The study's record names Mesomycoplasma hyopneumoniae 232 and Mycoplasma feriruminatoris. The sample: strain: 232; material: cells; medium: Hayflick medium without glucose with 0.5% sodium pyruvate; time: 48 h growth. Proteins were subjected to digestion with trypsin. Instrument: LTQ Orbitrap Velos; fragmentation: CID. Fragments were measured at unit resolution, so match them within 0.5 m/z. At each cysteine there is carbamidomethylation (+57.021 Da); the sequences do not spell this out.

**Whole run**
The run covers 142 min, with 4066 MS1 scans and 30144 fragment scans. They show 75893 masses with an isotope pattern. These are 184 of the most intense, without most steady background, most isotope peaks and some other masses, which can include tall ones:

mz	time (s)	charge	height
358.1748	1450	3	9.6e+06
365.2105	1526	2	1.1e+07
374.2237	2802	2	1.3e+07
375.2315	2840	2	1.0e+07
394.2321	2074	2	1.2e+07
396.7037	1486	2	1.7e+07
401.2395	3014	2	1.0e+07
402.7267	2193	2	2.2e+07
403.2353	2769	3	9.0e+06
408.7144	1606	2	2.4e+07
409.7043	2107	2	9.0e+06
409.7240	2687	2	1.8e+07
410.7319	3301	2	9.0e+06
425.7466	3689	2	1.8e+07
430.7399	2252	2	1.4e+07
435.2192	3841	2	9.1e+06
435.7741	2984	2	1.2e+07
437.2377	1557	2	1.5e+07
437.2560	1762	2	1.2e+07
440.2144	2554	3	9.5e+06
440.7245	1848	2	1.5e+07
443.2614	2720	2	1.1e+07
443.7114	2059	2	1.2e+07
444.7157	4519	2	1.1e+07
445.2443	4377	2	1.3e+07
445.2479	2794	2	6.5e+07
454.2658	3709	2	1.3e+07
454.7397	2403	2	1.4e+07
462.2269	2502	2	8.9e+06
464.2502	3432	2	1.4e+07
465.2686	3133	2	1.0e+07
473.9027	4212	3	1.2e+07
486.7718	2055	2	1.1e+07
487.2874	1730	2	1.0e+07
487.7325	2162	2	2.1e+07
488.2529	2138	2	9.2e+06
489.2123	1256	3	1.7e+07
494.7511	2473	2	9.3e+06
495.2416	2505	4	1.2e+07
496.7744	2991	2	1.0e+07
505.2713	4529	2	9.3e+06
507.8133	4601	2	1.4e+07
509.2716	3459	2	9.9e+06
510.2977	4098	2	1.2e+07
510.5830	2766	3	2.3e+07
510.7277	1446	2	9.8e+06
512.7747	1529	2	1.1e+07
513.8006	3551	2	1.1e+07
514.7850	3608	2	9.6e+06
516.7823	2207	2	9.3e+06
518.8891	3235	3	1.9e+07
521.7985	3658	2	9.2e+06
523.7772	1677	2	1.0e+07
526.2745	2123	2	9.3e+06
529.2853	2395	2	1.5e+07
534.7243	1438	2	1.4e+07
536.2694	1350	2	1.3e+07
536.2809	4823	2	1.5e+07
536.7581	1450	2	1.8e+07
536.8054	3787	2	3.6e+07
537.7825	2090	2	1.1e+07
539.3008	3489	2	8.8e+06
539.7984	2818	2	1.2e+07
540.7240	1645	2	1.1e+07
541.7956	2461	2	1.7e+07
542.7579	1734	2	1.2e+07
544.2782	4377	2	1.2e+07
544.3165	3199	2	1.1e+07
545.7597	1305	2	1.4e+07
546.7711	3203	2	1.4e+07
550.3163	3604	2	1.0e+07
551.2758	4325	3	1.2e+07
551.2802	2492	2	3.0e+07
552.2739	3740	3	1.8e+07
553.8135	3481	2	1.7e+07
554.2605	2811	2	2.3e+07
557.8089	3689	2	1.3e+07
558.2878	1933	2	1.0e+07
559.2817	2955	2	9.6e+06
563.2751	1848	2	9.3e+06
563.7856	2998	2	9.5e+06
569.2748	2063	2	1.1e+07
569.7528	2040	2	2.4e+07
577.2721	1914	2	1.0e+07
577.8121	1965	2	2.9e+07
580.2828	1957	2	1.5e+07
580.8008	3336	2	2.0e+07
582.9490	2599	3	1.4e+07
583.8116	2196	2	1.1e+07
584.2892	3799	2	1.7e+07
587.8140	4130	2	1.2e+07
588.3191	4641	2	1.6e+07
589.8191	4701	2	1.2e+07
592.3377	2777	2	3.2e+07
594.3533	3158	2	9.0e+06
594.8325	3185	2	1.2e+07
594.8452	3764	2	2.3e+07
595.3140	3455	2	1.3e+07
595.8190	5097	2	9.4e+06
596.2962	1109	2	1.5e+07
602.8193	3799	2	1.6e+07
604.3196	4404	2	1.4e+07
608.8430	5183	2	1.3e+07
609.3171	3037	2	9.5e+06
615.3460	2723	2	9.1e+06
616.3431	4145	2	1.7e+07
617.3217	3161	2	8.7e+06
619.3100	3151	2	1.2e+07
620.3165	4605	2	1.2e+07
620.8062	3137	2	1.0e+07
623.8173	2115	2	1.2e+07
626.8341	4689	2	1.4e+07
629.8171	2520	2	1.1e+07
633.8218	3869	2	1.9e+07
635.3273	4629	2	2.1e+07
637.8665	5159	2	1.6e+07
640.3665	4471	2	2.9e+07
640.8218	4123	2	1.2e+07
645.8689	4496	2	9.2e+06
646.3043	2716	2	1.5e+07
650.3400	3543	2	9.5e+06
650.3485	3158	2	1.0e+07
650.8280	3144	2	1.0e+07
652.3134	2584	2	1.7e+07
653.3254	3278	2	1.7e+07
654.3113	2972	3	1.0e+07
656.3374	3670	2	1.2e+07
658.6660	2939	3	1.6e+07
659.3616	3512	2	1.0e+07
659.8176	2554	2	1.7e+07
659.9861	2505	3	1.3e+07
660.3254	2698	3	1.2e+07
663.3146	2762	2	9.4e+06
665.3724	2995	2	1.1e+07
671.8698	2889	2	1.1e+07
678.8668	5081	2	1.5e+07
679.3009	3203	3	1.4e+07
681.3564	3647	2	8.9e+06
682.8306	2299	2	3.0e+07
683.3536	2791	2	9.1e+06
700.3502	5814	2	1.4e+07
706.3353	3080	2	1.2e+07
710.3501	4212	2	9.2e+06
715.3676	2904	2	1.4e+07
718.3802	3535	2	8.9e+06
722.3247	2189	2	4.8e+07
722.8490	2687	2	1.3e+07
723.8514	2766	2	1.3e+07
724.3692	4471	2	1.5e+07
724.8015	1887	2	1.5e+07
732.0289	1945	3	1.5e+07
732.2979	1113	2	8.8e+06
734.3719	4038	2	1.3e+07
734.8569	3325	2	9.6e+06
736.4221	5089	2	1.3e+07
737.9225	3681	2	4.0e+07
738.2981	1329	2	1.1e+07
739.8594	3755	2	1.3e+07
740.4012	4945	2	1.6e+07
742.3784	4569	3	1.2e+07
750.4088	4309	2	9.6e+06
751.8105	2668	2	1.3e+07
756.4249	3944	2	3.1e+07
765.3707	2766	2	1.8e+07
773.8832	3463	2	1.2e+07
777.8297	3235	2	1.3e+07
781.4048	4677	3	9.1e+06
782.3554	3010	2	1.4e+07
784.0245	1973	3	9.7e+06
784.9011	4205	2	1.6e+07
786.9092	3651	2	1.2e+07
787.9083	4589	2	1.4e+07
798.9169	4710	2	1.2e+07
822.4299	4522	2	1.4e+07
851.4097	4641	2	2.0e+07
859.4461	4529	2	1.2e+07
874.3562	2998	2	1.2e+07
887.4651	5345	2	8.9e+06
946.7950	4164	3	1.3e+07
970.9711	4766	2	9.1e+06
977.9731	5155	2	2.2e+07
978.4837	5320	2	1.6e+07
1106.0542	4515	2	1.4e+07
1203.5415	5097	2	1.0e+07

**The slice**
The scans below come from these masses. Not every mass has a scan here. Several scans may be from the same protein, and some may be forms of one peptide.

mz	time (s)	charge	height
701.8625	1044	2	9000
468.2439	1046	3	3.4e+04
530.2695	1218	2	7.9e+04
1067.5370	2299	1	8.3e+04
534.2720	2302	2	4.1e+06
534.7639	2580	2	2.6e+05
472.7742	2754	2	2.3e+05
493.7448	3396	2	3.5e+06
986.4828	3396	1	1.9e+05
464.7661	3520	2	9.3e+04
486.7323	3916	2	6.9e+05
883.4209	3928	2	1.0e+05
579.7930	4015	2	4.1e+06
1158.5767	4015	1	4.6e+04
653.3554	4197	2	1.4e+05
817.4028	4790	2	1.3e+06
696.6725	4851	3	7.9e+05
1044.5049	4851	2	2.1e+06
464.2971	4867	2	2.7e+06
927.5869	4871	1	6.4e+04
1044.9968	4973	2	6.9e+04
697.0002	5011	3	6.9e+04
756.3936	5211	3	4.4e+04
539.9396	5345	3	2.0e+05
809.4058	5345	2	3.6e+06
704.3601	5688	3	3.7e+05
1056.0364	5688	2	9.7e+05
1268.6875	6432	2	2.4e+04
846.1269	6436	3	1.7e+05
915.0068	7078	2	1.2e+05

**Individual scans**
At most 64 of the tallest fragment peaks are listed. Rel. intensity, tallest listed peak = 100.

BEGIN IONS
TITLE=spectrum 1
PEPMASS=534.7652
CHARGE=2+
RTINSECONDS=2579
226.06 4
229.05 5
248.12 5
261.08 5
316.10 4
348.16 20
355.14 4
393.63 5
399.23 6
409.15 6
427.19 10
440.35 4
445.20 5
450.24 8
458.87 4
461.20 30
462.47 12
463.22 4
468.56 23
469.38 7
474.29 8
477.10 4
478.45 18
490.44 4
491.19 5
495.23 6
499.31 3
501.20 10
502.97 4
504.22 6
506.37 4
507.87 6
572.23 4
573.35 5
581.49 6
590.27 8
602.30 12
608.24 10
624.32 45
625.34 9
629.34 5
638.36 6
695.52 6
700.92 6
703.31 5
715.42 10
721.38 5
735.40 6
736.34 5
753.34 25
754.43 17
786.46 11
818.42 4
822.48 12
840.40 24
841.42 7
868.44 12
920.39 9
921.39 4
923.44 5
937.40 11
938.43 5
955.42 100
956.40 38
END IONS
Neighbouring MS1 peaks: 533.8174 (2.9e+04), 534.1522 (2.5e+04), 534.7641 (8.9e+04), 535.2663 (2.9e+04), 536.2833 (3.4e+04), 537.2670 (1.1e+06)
Candidate: IN(deam)SEYLSNK (confidence 99%)
Annotation: [(229.05, "b2"), (261.08, "y2"), (316.10, "b3"), (348.16, "y3"), (427.19, "b4-H2O"), (445.20, "b4"), (461.20, "y4"), (478.45, "y8^2+"), (590.27, "b5-H2O"), (608.24, "b5"), (624.32, "y5"), (625.34, "y5 iso1"), (703.31, "b6-H2O"), (721.38, "b6"), (735.40, "y6-H2O"), (753.34, "y6"), (840.40, "y7"), (841.42, "y7 iso1"), (937.40, "y8-H2O"), (955.42, "y8"), (956.40, "y8 iso1")]

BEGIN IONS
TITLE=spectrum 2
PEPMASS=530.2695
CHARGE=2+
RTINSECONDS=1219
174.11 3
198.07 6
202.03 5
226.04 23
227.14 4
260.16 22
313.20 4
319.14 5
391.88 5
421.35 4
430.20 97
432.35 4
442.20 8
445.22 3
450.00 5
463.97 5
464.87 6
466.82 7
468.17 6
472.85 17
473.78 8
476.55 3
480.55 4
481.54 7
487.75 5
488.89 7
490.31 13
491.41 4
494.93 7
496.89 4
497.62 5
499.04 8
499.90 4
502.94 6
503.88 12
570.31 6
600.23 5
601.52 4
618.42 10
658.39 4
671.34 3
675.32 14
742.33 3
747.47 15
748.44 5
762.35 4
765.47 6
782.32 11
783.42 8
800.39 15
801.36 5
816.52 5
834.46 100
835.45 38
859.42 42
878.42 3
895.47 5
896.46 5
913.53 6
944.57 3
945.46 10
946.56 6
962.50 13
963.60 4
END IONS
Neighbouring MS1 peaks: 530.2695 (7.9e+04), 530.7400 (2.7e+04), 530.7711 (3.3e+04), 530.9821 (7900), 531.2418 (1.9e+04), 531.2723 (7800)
Candidate: PQSEQTEIK (confidence 99%)
Annotation: [(198.07, "a2"), (226.04, "b2"), (260.16, "y2"), (313.20, "b3"), (442.20, "b4"), (472.85, "y8-H2O^2+"), (490.31, "y4"), (491.41, "y4 iso1"), (570.31, "b5"), (618.42, "y5"), (671.34, "b6"), (747.47, "y6"), (748.44, "y6 iso1"), (782.32, "b7-H2O"), (800.39, "b7"), (801.36, "b7 iso1"), (816.52, "y7-H2O"), (834.46, "y7"), (835.45, "y7 iso1"), (895.47, "b8-H2O"), (896.46, "b8-NH3"), (913.53, "b8"), (944.57, "y8-H2O"), (945.46, "y8-NH3"), (946.56, "y8-NH3 iso1"), (962.50, "y8"), (963.60, "y8 iso1")]

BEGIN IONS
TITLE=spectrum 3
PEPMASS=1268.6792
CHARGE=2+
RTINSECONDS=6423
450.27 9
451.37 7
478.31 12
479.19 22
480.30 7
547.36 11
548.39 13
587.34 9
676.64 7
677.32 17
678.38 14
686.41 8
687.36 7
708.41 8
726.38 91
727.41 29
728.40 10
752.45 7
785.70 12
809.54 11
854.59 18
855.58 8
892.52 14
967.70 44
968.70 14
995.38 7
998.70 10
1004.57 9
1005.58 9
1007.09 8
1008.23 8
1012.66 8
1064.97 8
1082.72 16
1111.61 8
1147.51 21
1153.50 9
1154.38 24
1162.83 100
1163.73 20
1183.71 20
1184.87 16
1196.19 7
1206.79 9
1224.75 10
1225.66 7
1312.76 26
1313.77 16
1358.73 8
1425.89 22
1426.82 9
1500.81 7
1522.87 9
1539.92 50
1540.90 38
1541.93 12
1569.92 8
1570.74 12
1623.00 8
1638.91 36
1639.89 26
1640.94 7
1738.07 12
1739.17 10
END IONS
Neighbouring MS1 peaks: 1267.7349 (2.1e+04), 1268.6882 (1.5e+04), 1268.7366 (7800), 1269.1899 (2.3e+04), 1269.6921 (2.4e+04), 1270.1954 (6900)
Candidate: LVPVDQFVVNLETDLKPGQAPEK (confidence 90%)
Annotation: [(708.41, "y7-H2O"), (726.38, "y7"), (727.41, "y7 iso1"), (854.59, "y8"), (855.58, "y8 iso1"), (967.70, "y9"), (968.70, "y9 iso1"), (1007.09, "y18^2+"), (1082.72, "y10"), (1111.61, "b10"), (1162.83, "y21^2+"), (1183.71, "y11"), (1184.87, "y11 iso1"), (1206.79, "b11-H2O"), (1224.75, "b11"), (1225.66, "b11 iso1"), (1312.76, "y12"), (1313.77, "y12 iso1"), (1425.89, "y13"), (1426.82, "y13 iso1"), (1522.87, "y14-NH3"), (1539.92, "y14"), (1540.90, "y14 iso1"), (1569.92, "b14"), (1638.91, "y15"), (1639.89, "y15 iso1"), (1738.07, "y16"), (1739.17, "y16 iso1")]

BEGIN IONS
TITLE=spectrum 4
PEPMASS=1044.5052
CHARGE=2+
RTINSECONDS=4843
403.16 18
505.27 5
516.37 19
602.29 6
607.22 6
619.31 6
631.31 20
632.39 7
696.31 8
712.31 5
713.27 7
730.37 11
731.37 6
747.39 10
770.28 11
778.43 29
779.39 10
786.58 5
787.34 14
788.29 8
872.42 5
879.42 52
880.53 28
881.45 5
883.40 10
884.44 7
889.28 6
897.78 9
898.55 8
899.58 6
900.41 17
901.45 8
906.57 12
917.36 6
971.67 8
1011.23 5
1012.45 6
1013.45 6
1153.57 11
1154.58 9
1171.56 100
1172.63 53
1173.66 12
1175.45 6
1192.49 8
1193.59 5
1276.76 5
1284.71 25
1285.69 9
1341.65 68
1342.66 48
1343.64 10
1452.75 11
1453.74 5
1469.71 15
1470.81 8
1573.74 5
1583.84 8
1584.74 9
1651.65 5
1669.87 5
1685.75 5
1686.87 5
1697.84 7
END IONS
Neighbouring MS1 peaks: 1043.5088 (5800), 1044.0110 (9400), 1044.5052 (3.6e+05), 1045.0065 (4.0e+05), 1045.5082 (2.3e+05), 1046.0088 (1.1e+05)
Candidate: YINNNQGIEYTFDIANAK (confidence 99%)
Annotation: [(403.16, "y4"), (505.27, "b4"), (516.37, "y5"), (602.29, "b5-NH3"), (619.31, "b5"), (631.31, "y6"), (632.39, "y6 iso1"), (730.37, "b6-NH3"), (731.37, "b6-NH3 iso1"), (747.39, "b6"), (778.43, "y7"), (779.39, "y7 iso1"), (787.34, "b7-NH3"), (788.29, "b7-NH3 iso1"), (879.42, "y8"), (880.53, "y8 iso1"), (900.41, "b8-NH3"), (901.45, "b8-NH3 iso1"), (906.57, "y16^2+"), (917.36, "b8"), (1153.57, "y10-H2O"), (1154.58, "y10-H2O iso1"), (1171.56, "y10"), (1172.63, "y10 iso1"), (1192.49, "b10-NH3"), (1193.59, "b10-NH3 iso1"), (1284.71, "y11"), (1285.69, "y11 iso1"), (1341.65, "y12"), (1342.66, "y12 iso1"), (1452.75, "y13-NH3"), (1453.74, "y13-NH3 iso1"), (1469.71, "y13"), (1470.81, "y13 iso1"), (1583.84, "y14"), (1584.74, "y14 iso1"), (1685.75, "b14"), (1686.87, "b14 iso1"), (1697.84, "y15")]

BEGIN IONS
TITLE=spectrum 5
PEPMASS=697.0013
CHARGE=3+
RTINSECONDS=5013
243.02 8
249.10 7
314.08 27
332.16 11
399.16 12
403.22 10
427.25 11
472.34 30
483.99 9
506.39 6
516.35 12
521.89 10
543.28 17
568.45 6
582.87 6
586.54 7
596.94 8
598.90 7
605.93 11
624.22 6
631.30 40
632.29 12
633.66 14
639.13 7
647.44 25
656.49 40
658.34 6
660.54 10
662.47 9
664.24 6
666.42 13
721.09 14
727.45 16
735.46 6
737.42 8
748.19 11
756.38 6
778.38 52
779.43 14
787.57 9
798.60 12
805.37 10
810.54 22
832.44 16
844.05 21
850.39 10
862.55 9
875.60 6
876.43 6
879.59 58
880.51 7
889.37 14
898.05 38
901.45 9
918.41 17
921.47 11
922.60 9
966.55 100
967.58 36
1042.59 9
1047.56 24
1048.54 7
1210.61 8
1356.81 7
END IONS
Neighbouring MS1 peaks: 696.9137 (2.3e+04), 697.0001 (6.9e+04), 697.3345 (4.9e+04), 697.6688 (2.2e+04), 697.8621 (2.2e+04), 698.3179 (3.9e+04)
Candidate: YINN(deam)NQGIEYTFDIANAK (confidence 45%); alternatively YIN(deam)NNQGIEYTFDIANAK (confidence 30%); alternatively YINNN(deam)QGIEYTFDIANAK (confidence 20%)
The site of the modification is ambiguous.
Annotation under the best match: [(249.10, "a2"), (332.16, "y3"), (403.22, "y4"), (506.39, "b4"), (516.35, "y5"), (521.89, "y9^2+"), (586.54, "y10^2+"), (596.94, "b10-H2O^2+"), (605.93, "b10^2+"), (631.30, "y6"), (632.29, "y6 iso1"), (647.44, "b11-H2O^2+"), (656.49, "b11^2+"), (662.47, "y12-H2O^2+"), (721.09, "b12-H2O^2+"), (735.46, "y13^2+"), (748.19, "b6"), (778.38, "y7"), (779.43, "y7 iso1"), (787.57, "b13^2+"), (805.37, "b7"), (844.05, "b14^2+"), (850.39, "y15^2+"), (879.59, "b15^2+ or y8"), (898.05, "y16-H2O^2+"), (901.45, "b8-NH3"), (918.41, "b8"), (1042.59, "y9"), (1047.56, "b9"), (1048.54, "b9 iso1"), (1210.61, "b10")]

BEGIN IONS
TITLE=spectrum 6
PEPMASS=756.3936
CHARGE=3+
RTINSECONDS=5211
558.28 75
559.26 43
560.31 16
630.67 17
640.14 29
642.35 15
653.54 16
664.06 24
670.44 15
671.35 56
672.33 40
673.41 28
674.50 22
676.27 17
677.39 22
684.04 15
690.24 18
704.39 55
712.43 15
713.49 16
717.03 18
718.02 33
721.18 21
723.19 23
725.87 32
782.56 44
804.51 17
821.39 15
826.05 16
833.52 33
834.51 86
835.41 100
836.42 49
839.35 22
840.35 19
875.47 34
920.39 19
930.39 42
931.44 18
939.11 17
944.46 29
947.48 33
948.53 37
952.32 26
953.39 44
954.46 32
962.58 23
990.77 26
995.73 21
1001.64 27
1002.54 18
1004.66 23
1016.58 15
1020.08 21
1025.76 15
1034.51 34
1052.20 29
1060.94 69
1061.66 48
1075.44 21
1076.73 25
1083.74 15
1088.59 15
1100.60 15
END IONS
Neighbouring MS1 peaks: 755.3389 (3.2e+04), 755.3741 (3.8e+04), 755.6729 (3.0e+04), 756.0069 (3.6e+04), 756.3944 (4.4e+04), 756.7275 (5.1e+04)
Candidate: RAGTNDFISLSANSEPSFLIK (confidence 99%)
Annotation: [(653.54, "y12^2+"), (704.39, "y6"), (718.02, "b14^2+"), (782.56, "b15^2+"), (833.52, "y7"), (875.47, "b8"), (920.39, "y8"), (944.46, "b9-H2O"), (962.58, "b9"), (1004.66, "b19^2+"), (1016.58, "y9-H2O"), (1034.51, "y9"), (1060.94, "b20^2+"), (1075.44, "b10")]

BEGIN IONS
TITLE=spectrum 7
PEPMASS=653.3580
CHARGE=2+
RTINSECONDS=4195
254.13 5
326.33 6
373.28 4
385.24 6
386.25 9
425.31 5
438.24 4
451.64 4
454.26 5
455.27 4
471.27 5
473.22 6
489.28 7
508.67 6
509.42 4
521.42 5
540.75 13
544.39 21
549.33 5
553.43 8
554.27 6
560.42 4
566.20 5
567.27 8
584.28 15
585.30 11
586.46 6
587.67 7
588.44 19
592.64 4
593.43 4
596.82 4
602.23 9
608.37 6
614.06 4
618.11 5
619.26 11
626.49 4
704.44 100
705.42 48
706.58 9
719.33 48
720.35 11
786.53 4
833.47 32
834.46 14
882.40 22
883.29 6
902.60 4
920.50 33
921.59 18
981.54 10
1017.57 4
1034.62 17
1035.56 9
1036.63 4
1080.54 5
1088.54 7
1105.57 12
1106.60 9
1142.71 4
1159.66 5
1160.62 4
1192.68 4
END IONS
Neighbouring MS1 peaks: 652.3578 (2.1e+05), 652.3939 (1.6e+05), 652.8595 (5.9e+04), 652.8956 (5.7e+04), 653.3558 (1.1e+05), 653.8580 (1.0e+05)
Against scan 6, the neutral mass is about 961.46 Da lighter. Recurring here: that scan's y6, y7, y8 and y9.
Candidate: LSANSEPSFLIK (confidence 99%)
Annotation: [(254.13, "b3-H2O"), (373.28, "y3"), (386.25, "b4"), (473.22, "b5"), (544.39, "y10-H2O^2+"), (553.43, "y10^2+"), (584.28, "b6-H2O"), (596.82, "y11^2+"), (602.23, "b6"), (704.44, "y6"), (705.42, "y6 iso1"), (833.47, "y7"), (834.46, "y7 iso1"), (920.50, "y8"), (921.59, "y8 iso1"), (1017.57, "y9-NH3"), (1034.62, "y9"), (1035.56, "y9 iso1"), (1088.54, "y10-NH3"), (1105.57, "y10"), (1106.60, "y10 iso1"), (1159.66, "b11"), (1192.68, "y11")]

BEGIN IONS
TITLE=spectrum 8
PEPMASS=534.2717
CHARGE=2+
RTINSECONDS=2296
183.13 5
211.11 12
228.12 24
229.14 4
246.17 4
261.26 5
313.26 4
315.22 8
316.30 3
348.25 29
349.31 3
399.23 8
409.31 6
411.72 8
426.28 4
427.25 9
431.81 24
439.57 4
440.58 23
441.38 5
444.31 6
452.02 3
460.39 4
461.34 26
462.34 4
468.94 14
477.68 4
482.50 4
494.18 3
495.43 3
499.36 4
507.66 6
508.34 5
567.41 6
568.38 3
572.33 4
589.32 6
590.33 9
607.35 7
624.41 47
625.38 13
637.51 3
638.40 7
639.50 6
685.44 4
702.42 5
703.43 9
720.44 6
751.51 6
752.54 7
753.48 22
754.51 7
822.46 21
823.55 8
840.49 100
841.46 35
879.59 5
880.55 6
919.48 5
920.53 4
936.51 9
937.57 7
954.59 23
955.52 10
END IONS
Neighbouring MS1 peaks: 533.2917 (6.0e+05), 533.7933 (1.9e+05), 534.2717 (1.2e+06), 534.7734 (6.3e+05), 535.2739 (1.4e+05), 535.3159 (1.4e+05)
Relative to scan 1, the neutral mass is about 0.99 Da lighter. Recurring here: that scan's y2, y3, y4, y5, y6 and y7.
Candidate: INSEYLSNK (confidence 99%)
Annotation: [(211.11, "b2-NH3"), (228.12, "b2"), (261.26, "y2"), (315.22, "b3"), (348.25, "y3"), (426.28, "b4-H2O"), (427.25, "b4-NH3"), (461.34, "y4"), (462.34, "y4 iso1"), (468.94, "y8-H2O^2+"), (589.32, "b5-H2O"), (590.33, "b5-NH3"), (624.41, "y5"), (625.38, "y5 iso1"), (702.42, "b6-H2O"), (703.43, "b6-NH3"), (720.44, "b6"), (753.48, "y6"), (754.51, "y6 iso1"), (822.46, "y7-H2O"), (823.55, "y7-H2O iso1"), (840.49, "y7"), (841.46, "y7 iso1"), (936.51, "y8-H2O"), (954.59, "y8"), (955.52, "y8 iso1")]

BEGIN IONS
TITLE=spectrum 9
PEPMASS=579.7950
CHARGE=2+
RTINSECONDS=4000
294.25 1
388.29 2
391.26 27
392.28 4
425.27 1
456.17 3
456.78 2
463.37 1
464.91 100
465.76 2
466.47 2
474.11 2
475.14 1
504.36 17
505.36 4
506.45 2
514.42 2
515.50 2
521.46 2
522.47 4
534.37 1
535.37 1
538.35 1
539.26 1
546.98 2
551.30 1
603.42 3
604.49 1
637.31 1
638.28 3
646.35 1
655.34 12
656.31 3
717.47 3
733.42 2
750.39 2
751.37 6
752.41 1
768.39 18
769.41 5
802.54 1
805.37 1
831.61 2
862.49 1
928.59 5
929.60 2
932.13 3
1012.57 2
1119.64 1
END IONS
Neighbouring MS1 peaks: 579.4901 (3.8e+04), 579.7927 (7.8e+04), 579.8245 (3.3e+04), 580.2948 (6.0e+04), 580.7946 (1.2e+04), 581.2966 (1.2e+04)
Candidate: DDPNNVLPFK (confidence 99%)
Annotation: [(391.26, "y3"), (392.28, "y3 iso1"), (464.91, "y8^2+"), (504.36, "y4"), (505.36, "y4 iso1"), (522.47, "y9^2+"), (603.42, "y5"), (604.49, "y5 iso1"), (638.28, "b6-NH3"), (655.34, "b6"), (656.31, "b6 iso1"), (717.47, "y6"), (751.37, "b7-NH3"), (752.41, "b7-NH3 iso1"), (768.39, "b7"), (769.41, "b7 iso1"), (928.59, "y8"), (929.60, "y8 iso1")]

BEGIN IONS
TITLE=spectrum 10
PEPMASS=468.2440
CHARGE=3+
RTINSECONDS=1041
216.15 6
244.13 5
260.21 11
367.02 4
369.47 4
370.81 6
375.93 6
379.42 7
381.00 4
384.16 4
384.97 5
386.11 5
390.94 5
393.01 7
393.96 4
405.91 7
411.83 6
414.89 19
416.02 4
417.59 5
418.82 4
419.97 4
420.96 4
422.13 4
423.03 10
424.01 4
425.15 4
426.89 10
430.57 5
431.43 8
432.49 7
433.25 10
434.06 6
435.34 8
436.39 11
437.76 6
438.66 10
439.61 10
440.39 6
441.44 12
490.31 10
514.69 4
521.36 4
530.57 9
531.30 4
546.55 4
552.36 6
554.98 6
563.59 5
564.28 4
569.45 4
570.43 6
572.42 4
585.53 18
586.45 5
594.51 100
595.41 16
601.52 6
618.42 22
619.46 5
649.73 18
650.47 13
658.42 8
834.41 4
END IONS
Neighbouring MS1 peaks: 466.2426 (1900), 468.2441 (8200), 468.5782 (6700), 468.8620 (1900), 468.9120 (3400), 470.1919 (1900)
Against scan 2, this peptide measures about 343.19 Da heavier. The peaks in common include scan 2's y2, y4, y5 and y7. Moved by the same mass: scan 2's b2 to 569.45 (b5 here).
Candidate: SQKPQSEQTEIK (confidence 99%)
Annotation: [(216.15, "b2"), (260.21, "y2"), (439.61, "y11^3+"), (441.44, "b4"), (490.31, "y4"), (530.57, "y9^2+"), (569.45, "b5"), (585.53, "y10-H2O^2+"), (594.51, "y10^2+"), (618.42, "y5"), (619.46, "y5 iso1"), (834.41, "y7")]

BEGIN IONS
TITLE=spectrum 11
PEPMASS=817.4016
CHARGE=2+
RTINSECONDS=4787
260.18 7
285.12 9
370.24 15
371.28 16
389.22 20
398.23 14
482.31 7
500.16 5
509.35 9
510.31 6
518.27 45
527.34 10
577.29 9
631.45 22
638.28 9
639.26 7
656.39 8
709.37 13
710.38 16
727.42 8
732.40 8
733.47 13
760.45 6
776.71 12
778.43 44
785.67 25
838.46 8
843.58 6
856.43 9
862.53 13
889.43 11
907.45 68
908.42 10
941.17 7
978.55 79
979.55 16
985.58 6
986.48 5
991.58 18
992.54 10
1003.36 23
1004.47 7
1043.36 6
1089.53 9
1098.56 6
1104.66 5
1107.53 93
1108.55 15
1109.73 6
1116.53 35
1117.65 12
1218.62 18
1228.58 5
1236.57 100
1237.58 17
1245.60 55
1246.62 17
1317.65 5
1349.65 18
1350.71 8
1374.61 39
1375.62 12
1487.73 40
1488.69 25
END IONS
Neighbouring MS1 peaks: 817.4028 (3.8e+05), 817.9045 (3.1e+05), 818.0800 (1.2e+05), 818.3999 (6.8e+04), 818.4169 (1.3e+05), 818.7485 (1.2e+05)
Candidate: GLNIEEAEM(ox)LEEIK (confidence 99%)
Annotation: [(260.18, "y2"), (285.12, "b3"), (370.24, "a4"), (371.28, "y3-H2O"), (389.22, "y3"), (398.23, "b4"), (500.16, "y4-H2O"), (509.35, "b5-H2O"), (518.27, "y4"), (527.34, "b5"), (631.45, "y5"), (638.28, "b6-H2O"), (656.39, "b6"), (709.37, "b7-H2O"), (710.38, "b7-NH3"), (727.42, "b7"), (732.40, "y12^2+"), (760.45, "y6-H2O"), (778.43, "y6"), (838.46, "b8-H2O"), (856.43, "b8"), (889.43, "y7-H2O"), (907.45, "y7"), (908.42, "y7 iso1"), (978.55, "y8"), (979.55, "y8 iso1"), (1003.36, "b9"), (1004.47, "b9 iso1"), (1089.53, "y9-H2O"), (1098.56, "b10-H2O"), (1107.53, "y9"), (1108.55, "y9 iso1"), (1116.53, "b10"), (1117.65, "b10 iso1"), (1218.62, "y10-H2O"), (1228.58, "b11-NH3"), (1236.57, "y10"), (1237.58, "y10 iso1"), (1245.60, "b11"), (1246.62, "b11 iso1"), (1349.65, "y11"), (1350.71, "y11 iso1"), (1374.61, "b12"), (1375.62, "b12 iso1"), (1487.73, "b13"), (1488.69, "b13 iso1")]

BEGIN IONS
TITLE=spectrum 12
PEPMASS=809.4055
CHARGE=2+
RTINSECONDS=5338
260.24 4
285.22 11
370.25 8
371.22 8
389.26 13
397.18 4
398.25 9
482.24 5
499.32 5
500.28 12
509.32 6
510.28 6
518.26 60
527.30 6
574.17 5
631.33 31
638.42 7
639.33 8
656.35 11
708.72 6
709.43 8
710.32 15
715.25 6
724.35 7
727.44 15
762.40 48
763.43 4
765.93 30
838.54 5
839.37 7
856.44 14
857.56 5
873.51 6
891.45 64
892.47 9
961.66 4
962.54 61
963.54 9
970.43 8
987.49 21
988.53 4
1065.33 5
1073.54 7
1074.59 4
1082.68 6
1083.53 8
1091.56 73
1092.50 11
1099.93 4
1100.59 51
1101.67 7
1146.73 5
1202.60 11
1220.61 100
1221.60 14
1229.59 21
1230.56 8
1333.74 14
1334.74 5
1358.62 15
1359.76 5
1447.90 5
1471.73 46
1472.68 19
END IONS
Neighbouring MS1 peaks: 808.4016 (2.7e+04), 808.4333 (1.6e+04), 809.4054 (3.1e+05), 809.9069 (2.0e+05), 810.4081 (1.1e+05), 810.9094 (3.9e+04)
Compared with scan 11, this peptide measures about 15.99 Da lighter. The peaks in common include that scan's b5, b6, b7, b8, y2, y3, y4 and y5. Moved by the same mass: that scan's b9 to 987.49, b10 to 1100.59, b11 to 1229.59, b12 to 1358.62, b13 to 1471.73.
Candidate: GLNIEEAEMLEEIK (confidence 99%)
Annotation: [(260.24, "y2"), (285.22, "b3"), (370.25, "a4"), (389.26, "y3"), (398.25, "b4"), (499.32, "a5"), (500.28, "y4-H2O"), (509.32, "b5-H2O"), (510.28, "b5-NH3"), (518.26, "y4"), (527.30, "b5"), (631.33, "y5"), (638.42, "b6-H2O"), (639.33, "b6-NH3"), (656.35, "b6"), (709.43, "b7-H2O"), (710.32, "b7-NH3"), (724.35, "y12^2+"), (727.44, "b7"), (762.40, "y6"), (763.43, "y6 iso1"), (838.54, "b8-H2O"), (839.37, "b8-NH3"), (856.44, "b8"), (857.56, "b8 iso1"), (873.51, "y7-H2O"), (891.45, "y7"), (892.47, "y7 iso1"), (962.54, "y8"), (963.54, "y8 iso1"), (970.43, "b9-NH3"), (987.49, "b9"), (988.53, "b9 iso1"), (1073.54, "y9-H2O"), (1082.68, "b10-H2O"), (1083.53, "b10-NH3"), (1091.56, "y9"), (1092.50, "y9 iso1"), (1100.59, "b10"), (1101.67, "b10 iso1"), (1202.60, "y10-H2O"), (1220.61, "y10"), (1221.60, "y10 iso1"), (1229.59, "b11"), (1230.56, "b11 iso1"), (1333.74, "y11"), (1334.74, "y11 iso1"), (1358.62, "b12"), (1359.76, "b12 iso1"), (1471.73, "b13"), (1472.68, "b13 iso1")]

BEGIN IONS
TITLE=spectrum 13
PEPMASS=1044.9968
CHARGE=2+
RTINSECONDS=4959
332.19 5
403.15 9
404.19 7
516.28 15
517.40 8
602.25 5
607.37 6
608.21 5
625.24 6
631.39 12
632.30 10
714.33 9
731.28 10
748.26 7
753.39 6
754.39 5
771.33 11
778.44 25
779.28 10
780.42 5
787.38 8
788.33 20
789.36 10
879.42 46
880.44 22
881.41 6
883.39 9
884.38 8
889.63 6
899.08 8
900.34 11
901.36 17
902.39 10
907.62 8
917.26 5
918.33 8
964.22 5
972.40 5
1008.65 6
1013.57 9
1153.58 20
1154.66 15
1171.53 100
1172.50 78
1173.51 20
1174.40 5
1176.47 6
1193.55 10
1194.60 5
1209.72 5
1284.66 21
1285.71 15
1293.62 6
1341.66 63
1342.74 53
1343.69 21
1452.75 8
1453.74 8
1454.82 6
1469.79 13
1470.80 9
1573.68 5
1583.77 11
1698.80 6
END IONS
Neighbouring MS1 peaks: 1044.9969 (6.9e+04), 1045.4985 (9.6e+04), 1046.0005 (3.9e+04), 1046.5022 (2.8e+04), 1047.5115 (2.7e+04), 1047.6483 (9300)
Compared with scan 4, this peptide measures about 0.98 Da heavier. Shared peaks include that scan's y6, y7, y8, y10, y11, y12, y13 and y14.
Candidate: YINN(deam)NQGIEYTFDIANAK (confidence 60%); alternatively YIN(deam)NNQGIEYTFDIANAK (confidence 25%); alternatively YINNN(deam)QGIEYTFDIANAK (confidence 5%); alternatively YINNNQ(deam)GIEYTFDIANAK (confidence 5%)
The site of the modification is ambiguous.
Annotation under the best match: [(332.19, "y3"), (403.15, "y4"), (516.28, "y5"), (602.25, "b5-H2O"), (631.39, "y6"), (731.28, "b6-NH3"), (748.26, "b6"), (778.44, "y7"), (779.28, "y7 iso1"), (787.38, "b7-H2O"), (788.33, "b7-NH3"), (789.36, "b7-NH3 iso1"), (879.42, "y8"), (880.44, "y8 iso1"), (900.34, "b8-H2O"), (901.36, "b8-NH3"), (902.39, "b8-NH3 iso1"), (918.33, "b8"), (1153.58, "y10-H2O"), (1154.66, "y10-H2O iso1"), (1171.53, "y10"), (1172.50, "y10 iso1"), (1193.55, "b10-NH3"), (1194.60, "b10-NH3 iso1"), (1284.66, "y11"), (1285.71, "y11 iso1"), (1293.62, "b11-H2O"), (1341.66, "y12"), (1342.74, "y12 iso1"), (1452.75, "y13-NH3"), (1453.74, "y13-NH3 iso1"), (1469.79, "y13"), (1470.80, "y13 iso1"), (1573.68, "b13"), (1583.77, "y14"), (1698.80, "y15")]

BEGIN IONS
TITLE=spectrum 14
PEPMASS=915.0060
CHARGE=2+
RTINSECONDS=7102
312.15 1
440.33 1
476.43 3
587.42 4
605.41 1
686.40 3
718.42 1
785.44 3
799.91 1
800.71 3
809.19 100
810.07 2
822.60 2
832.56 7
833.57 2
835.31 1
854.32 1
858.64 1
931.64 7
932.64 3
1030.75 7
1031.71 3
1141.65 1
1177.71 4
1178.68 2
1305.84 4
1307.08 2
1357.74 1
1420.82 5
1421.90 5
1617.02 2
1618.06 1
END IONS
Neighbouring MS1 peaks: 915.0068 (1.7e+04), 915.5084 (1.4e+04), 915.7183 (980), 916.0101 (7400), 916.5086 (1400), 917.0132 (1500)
Against scan 3, this peptide measures about 707.35 Da lighter. Shifted by that mass: scan 3's y11 to 476.43 (y4 here), y12 to 605.41 (y5 here), y13 to 718.42 (y6 here), y14 to 832.56 (y7 here), y15 to 931.64 (y8 here).
Candidate: LVPVDQFVVNLETDLK (confidence 99%)
Annotation: [(476.43, "y4"), (587.42, "y5-H2O"), (605.41, "y5"), (718.42, "y6"), (809.19, "y14^2+"), (832.56, "y7"), (833.57, "y7 iso1"), (931.64, "y8"), (932.64, "y8 iso1"), (1030.75, "y9"), (1031.71, "y9 iso1"), (1177.71, "y10"), (1178.68, "y10 iso1"), (1305.84, "y11"), (1420.82, "y12"), (1421.90, "y12 iso1")]

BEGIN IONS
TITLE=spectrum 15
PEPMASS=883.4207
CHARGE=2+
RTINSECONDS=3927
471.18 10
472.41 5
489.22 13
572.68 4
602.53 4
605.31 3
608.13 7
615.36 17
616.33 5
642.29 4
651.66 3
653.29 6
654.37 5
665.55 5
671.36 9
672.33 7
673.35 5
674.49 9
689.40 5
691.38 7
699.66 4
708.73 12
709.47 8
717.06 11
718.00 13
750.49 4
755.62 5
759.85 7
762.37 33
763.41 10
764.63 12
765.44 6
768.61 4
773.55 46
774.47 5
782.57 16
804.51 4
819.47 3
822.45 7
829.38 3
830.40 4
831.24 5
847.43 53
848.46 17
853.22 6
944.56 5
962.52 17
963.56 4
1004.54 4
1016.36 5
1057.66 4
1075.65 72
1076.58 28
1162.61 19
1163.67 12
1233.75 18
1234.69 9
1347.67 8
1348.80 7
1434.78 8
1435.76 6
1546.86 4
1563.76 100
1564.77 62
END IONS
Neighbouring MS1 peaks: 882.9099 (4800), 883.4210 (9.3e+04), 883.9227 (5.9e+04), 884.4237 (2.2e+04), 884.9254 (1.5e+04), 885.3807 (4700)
Against scan 6, this peptide measures about 501.33 Da lighter. Shared peaks include scan 6's b9, b10, b14^2+ and b15^2+.
Candidate: RAGTNDFISLSANSEPS (confidence 99%)
Annotation: [(615.36, "b6"), (616.33, "b6 iso1"), (674.49, "b13^2+"), (691.38, "y7"), (718.00, "b14^2+"), (762.37, "b7"), (763.41, "b7 iso1"), (773.55, "b15-H2O^2+"), (782.57, "b15^2+"), (804.51, "y8"), (944.56, "b9-H2O"), (962.52, "b9"), (963.56, "b9 iso1"), (1004.54, "y10"), (1057.66, "b10-H2O"), (1075.65, "b10"), (1076.58, "b10 iso1"), (1162.61, "b11"), (1163.67, "b11 iso1"), (1233.75, "b12"), (1234.69, "b12 iso1"), (1347.67, "b13"), (1348.80, "b13 iso1"), (1434.78, "b14"), (1435.76, "b14 iso1"), (1546.86, "b15-NH3"), (1563.76, "b15"), (1564.77, "b15 iso1")]

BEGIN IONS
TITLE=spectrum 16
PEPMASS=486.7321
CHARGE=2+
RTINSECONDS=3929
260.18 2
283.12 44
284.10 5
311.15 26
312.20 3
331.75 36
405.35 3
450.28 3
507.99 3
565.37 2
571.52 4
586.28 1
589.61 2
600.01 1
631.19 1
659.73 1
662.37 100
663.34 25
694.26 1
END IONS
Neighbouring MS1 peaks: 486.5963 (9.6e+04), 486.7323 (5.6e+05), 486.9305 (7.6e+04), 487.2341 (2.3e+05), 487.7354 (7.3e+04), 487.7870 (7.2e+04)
Candidate: YFPDFQR (confidence 80%); alternatively something unlisted (confidence 20%)
Annotation: [(283.12, "a2"), (311.15, "b2"), (331.75, "y5^2+"), (405.35, "y6^2+"), (450.28, "y3"), (565.37, "y4"), (662.37, "y5"), (663.34, "y5 iso1")]

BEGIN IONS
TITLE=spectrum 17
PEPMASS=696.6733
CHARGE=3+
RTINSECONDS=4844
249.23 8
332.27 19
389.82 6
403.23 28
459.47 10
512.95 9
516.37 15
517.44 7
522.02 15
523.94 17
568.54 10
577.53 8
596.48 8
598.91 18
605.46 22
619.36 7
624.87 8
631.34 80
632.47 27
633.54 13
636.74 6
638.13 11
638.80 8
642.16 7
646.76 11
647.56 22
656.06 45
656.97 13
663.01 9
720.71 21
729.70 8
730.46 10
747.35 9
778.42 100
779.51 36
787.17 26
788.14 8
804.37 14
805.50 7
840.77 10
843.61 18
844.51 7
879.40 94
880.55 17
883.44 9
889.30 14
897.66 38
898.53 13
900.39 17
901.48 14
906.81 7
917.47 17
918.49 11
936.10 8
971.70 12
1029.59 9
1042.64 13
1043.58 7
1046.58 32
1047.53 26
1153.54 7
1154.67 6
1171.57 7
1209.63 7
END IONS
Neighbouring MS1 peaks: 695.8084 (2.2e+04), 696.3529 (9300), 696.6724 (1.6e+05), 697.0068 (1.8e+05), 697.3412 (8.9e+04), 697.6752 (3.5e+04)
Same neutral mass as scan 4, in a different charge state and at about the same time. Shared peaks include that scan's b6, b8, y4, y5, y6, y7, y8 and y10.
Candidate: YINNNQGIEYTFDIANAK (confidence 99%)
Annotation: [(249.23, "a2"), (332.27, "y3"), (389.82, "y7^2+"), (403.23, "y4"), (512.95, "y9-H2O^2+"), (516.37, "y5"), (517.44, "y5 iso1"), (522.02, "y9^2+"), (523.94, "b9^2+"), (596.48, "b10-H2O^2+"), (605.46, "b10^2+"), (619.36, "b5"), (631.34, "y6"), (632.47, "y6 iso1"), (646.76, "b11-H2O^2+"), (656.06, "b11^2+"), (747.35, "b6"), (778.42, "y7"), (779.51, "y7 iso1"), (787.17, "b13^2+"), (804.37, "b7"), (805.50, "b7 iso1"), (843.61, "b14^2+"), (879.40, "y8"), (880.55, "y8 iso1"), (897.66, "y16-H2O^2+"), (900.39, "b8-NH3"), (917.47, "b8"), (918.49, "b8 iso1"), (936.10, "b16^2+"), (971.70, "b17^2+"), (1042.64, "y9"), (1043.58, "y9 iso1"), (1046.58, "b9"), (1047.53, "b9 iso1"), (1153.54, "y10-H2O"), (1154.67, "y10-H2O iso1"), (1171.57, "y10"), (1209.63, "b10")]

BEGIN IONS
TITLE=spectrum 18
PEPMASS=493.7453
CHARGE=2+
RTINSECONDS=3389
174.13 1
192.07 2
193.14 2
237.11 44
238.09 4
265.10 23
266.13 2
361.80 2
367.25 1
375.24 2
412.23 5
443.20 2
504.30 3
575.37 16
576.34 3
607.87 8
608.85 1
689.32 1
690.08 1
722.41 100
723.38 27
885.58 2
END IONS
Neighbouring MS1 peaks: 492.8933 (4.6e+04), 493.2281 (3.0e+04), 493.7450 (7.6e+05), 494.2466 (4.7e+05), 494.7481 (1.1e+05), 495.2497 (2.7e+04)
Candidate: TYFAEIDK (confidence 99%)
Annotation: [(237.11, "a2"), (265.10, "b2"), (361.80, "y6^2+"), (375.24, "y3"), (412.23, "b3"), (504.30, "y4"), (575.37, "y5"), (576.34, "y5 iso1"), (722.41, "y6"), (723.38, "y6 iso1")]

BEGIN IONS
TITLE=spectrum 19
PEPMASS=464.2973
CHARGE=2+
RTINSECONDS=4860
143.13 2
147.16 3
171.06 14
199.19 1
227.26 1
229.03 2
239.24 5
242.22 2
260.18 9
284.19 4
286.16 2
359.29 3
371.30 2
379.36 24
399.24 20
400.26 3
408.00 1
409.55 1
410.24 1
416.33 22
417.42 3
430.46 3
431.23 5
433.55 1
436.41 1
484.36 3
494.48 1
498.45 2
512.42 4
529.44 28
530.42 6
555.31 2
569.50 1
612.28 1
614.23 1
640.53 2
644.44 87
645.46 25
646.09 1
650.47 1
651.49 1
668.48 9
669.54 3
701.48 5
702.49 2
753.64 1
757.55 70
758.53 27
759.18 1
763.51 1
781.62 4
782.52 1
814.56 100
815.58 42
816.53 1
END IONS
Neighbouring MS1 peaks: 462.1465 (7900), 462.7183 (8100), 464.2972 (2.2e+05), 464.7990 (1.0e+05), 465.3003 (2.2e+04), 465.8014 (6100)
Candidate: IGIDLGVLK (confidence 99%)
Annotation: [(143.13, "a2"), (147.16, "y1"), (171.06, "b2"), (260.18, "y2"), (284.19, "b3"), (359.29, "y3"), (379.36, "y7^2+"), (399.24, "b4"), (400.26, "b4 iso1"), (416.33, "y4"), (417.42, "y4 iso1"), (484.36, "a5"), (529.44, "y5"), (530.42, "y5 iso1"), (644.44, "y6"), (645.46, "y6 iso1"), (668.48, "b7"), (669.54, "b7 iso1"), (757.55, "y7"), (758.53, "y7 iso1"), (781.62, "b8"), (782.52, "b8 iso1"), (814.56, "y8"), (815.58, "y8 iso1")]

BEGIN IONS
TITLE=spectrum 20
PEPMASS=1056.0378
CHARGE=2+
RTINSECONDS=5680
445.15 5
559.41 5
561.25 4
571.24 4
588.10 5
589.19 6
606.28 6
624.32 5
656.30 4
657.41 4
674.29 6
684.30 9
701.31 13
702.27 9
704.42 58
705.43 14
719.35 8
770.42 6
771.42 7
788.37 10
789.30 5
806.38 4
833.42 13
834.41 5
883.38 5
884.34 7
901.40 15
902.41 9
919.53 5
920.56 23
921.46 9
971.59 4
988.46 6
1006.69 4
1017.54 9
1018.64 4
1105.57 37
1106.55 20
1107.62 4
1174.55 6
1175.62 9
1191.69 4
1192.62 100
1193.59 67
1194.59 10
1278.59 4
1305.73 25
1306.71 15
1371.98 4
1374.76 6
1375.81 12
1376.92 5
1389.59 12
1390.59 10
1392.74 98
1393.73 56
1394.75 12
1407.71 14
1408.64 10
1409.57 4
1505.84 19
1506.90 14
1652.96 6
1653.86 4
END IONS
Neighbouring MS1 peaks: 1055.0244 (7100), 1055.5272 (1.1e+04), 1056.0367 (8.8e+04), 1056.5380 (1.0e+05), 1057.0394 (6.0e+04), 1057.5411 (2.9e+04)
Compared with scan 6, this peptide measures about 156.10 Da lighter. The peaks in common include that scan's y6, y7 and y8. Moved by the same mass: that scan's b8 to 719.35 (b7 here), b9 to 806.38 (b8 here), b10 to 919.53 (b9 here).
Candidate: AGTNDFISLSANSEPSFLIK (confidence 99%)
Annotation: [(589.19, "b6-NH3"), (606.28, "b6"), (701.31, "b7-H2O"), (704.42, "y6"), (705.43, "y6 iso1"), (719.35, "b7"), (788.37, "b8-H2O"), (806.38, "b8"), (833.42, "y7"), (834.41, "y7 iso1"), (901.40, "b9-H2O"), (919.53, "b9"), (920.56, "y8"), (921.46, "y8 iso1"), (988.46, "b10-H2O"), (1017.54, "y9-NH3"), (1018.64, "y9-NH3 iso1"), (1105.57, "y10"), (1106.55, "y10 iso1"), (1175.62, "y11-NH3"), (1191.69, "b12"), (1192.62, "y11"), (1193.59, "y11 iso1"), (1278.59, "b13"), (1305.73, "y12"), (1306.71, "y12 iso1"), (1374.76, "y13-H2O"), (1375.81, "y13-NH3"), (1376.92, "y13-NH3 iso1"), (1389.59, "b14-H2O"), (1392.74, "y13"), (1393.73, "y13 iso1"), (1407.71, "b14"), (1408.64, "b14 iso1"), (1505.84, "y14"), (1506.90, "y14 iso1"), (1652.96, "y15"), (1653.86, "y15 iso1")]

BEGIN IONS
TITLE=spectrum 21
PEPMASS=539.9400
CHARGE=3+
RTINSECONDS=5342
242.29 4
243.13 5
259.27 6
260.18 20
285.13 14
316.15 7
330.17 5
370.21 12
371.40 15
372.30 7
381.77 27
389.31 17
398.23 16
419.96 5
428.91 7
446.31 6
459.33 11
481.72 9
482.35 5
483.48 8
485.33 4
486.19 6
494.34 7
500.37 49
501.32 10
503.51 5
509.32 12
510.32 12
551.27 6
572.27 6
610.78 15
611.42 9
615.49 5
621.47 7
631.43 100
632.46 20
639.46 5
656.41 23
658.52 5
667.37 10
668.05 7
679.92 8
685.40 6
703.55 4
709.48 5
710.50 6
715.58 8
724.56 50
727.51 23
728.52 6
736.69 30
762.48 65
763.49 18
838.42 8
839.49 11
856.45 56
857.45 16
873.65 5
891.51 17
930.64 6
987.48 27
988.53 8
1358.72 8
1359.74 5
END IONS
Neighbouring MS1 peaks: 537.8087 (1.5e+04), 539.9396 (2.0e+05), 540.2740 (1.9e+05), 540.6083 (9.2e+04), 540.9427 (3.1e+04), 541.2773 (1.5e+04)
Same neutral mass as scan 12, in a different charge state and at about the same time. Recurring here: that scan's b9, b12, y2, y3, y5, y6, y7 and y12^2+.
Candidate: GLNIEEAEMLEEIK (confidence 99%)
Annotation: [(242.29, "y2-H2O"), (243.13, "y2-NH3"), (260.18, "y2"), (285.13, "b3"), (316.15, "y5^2+"), (370.21, "a4"), (381.77, "y6^2+"), (389.31, "y3"), (398.23, "b4"), (428.91, "b8^2+"), (446.31, "y7^2+"), (481.72, "y8^2+"), (485.33, "b9-H2O^2+"), (494.34, "b9^2+"), (500.37, "y4-H2O"), (509.32, "b5-H2O"), (610.78, "y10^2+"), (615.49, "b11^2+"), (631.43, "y5"), (632.46, "y5 iso1"), (656.41, "b6"), (658.52, "y11-H2O^2+"), (667.37, "y11^2+"), (679.92, "b12^2+"), (709.48, "b7-H2O"), (715.58, "y12-H2O^2+"), (724.56, "y12^2+"), (727.51, "b7 or b13-H2O^2+"), (736.69, "b13^2+"), (762.48, "y6"), (763.49, "y6 iso1"), (838.42, "b8-H2O"), (856.45, "b8"), (857.45, "b8 iso1"), (891.51, "y7"), (987.48, "b9"), (988.53, "b9 iso1"), (1358.72, "b12"), (1359.74, "b12 iso1")]

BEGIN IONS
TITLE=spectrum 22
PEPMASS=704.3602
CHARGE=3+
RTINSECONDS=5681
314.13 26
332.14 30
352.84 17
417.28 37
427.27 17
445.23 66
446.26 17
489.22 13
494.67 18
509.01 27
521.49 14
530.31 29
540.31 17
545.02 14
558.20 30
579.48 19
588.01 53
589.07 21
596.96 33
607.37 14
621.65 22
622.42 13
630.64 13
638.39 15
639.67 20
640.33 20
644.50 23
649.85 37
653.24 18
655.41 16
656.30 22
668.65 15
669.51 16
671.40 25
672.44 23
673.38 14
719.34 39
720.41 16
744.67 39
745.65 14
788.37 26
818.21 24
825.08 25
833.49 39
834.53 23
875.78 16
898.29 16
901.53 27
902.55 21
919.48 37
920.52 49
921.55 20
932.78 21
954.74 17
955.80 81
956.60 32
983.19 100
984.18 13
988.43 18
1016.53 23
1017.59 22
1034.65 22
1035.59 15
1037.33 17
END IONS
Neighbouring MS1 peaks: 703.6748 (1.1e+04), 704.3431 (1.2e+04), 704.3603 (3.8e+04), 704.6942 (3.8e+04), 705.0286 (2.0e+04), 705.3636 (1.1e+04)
The same neutral mass as scan 20, at another charge and at about the same time. The peaks in common include that scan's b7, b9, y7 and y8.
Candidate: AGTNDFISLSANSEPSFLIK (confidence 90%)
Annotation: [(352.84, "y6^2+"), (417.28, "y7^2+"), (596.96, "y11^2+"), (607.37, "y5"), (719.34, "b7"), (720.41, "b7 iso1"), (788.37, "b8-H2O"), (833.49, "y7"), (834.53, "y7 iso1"), (901.53, "b9-H2O"), (919.48, "b9"), (920.52, "y8"), (921.55, "y8 iso1"), (983.19, "b19^2+"), (1016.53, "y9-H2O"), (1034.65, "y9"), (1035.59, "y9 iso1")]

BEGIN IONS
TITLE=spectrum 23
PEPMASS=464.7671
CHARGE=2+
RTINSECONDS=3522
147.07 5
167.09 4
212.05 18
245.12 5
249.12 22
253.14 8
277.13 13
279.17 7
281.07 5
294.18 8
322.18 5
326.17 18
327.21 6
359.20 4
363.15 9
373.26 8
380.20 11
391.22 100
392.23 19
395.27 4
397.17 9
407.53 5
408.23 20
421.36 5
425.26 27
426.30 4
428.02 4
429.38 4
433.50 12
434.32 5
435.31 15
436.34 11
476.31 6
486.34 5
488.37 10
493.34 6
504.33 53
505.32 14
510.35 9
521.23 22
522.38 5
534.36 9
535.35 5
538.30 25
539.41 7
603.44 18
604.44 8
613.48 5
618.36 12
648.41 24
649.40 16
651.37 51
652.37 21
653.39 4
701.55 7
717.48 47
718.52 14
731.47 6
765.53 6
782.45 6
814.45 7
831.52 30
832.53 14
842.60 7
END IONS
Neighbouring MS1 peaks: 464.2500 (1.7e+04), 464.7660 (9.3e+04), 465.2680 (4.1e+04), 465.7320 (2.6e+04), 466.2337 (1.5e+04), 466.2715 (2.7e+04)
Compared with scan 9, this peptide measures about 230.06 Da lighter. Recurring here: that scan's y3, y4, y5 and y6. Shifted by that mass: that scan's b6 to 425.26 (b4 here), b7 to 538.30 (b5 here).
Candidate: PNNVLPFK (confidence 99%)
Annotation: [(147.07, "y1"), (212.05, "b2"), (277.13, "y2-NH3"), (294.18, "y2"), (326.17, "b3"), (359.20, "y6^2+"), (373.26, "y3-H2O"), (391.22, "y3"), (392.23, "y3 iso1"), (408.23, "b4-NH3"), (425.26, "b4"), (426.30, "b4 iso1"), (486.34, "y4-H2O"), (504.33, "y4"), (505.32, "y4 iso1"), (510.35, "a5"), (521.23, "b5-NH3"), (522.38, "b5-NH3 iso1"), (538.30, "b5"), (539.41, "b5 iso1"), (603.44, "y5"), (604.44, "y5 iso1"), (618.36, "b6-NH3"), (717.48, "y6"), (718.52, "y6 iso1"), (782.45, "b7"), (814.45, "y7-NH3"), (831.52, "y7"), (832.53, "y7 iso1")]

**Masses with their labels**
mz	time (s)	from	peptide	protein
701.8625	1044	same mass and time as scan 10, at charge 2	SQKPQSEQTEIK	p146
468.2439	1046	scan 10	SQKPQSEQTEIK	p146
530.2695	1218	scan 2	PQSEQTEIK	p146
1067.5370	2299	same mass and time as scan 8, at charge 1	INSEYLSNK	p146
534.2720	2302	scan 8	INSEYLSNK	p146
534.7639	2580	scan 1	IN(deam)SEYLSNK	p146
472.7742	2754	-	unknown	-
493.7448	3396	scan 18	TYFAEIDK	p146
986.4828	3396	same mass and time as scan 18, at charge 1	TYFAEIDK	p146
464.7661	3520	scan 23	PNNVLPFK	p146
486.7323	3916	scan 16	YFPDFQR (uncertain)	p146, if the peptide is right
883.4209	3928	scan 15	RAGTNDFISLSANSEPS	p146
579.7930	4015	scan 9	DDPNNVLPFK	p146
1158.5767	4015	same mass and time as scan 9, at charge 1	DDPNNVLPFK	p146
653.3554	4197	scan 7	LSANSEPSFLIK	p146
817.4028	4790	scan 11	GLNIEEAEM(ox)LEEIK	p146
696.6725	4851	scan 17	YINNNQGIEYTFDIANAK	p146
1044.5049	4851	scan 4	YINNNQGIEYTFDIANAK	p146
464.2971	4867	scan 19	IGIDLGVLK	p146
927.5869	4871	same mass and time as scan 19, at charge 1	IGIDLGVLK	p146
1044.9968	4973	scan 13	YINN(deam)NQGIEYTFDIANAK (site uncertain)	p146
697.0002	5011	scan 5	YINN(deam)NQGIEYTFDIANAK (site uncertain)	p146
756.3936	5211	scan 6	RAGTNDFISLSANSEPSFLIK	p146
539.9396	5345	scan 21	GLNIEEAEMLEEIK	p146
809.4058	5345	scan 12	GLNIEEAEMLEEIK	p146
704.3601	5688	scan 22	AGTNDFISLSANSEPSFLIK	p146
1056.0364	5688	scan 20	AGTNDFISLSANSEPSFLIK	p146
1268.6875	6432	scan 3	LVPVDQFVVNLETDLKPGQAPEK	p146
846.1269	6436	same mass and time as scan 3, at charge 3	LVPVDQFVVNLETDLKPGQAPEK	p146
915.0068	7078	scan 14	LVPVDQFVVNLETDLK	p146

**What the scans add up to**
- Scans 1, 2, 3, 4, 5, 6, 7, 8, 9, 10, 11, 12, 13, 14, 15, 17, 18, 19, 20, 21, 22 and 23: 15 peptides of P146 adhesin like-protein, p97 paralog (p146, Q5ZZM3, Mesomycoplasma hyopneumoniae). These scans cover residues 247-256, 268-288, 301-349, 351-358, 507-524 and 526-543 of its 1317 residues. Scan 16 may belong here too.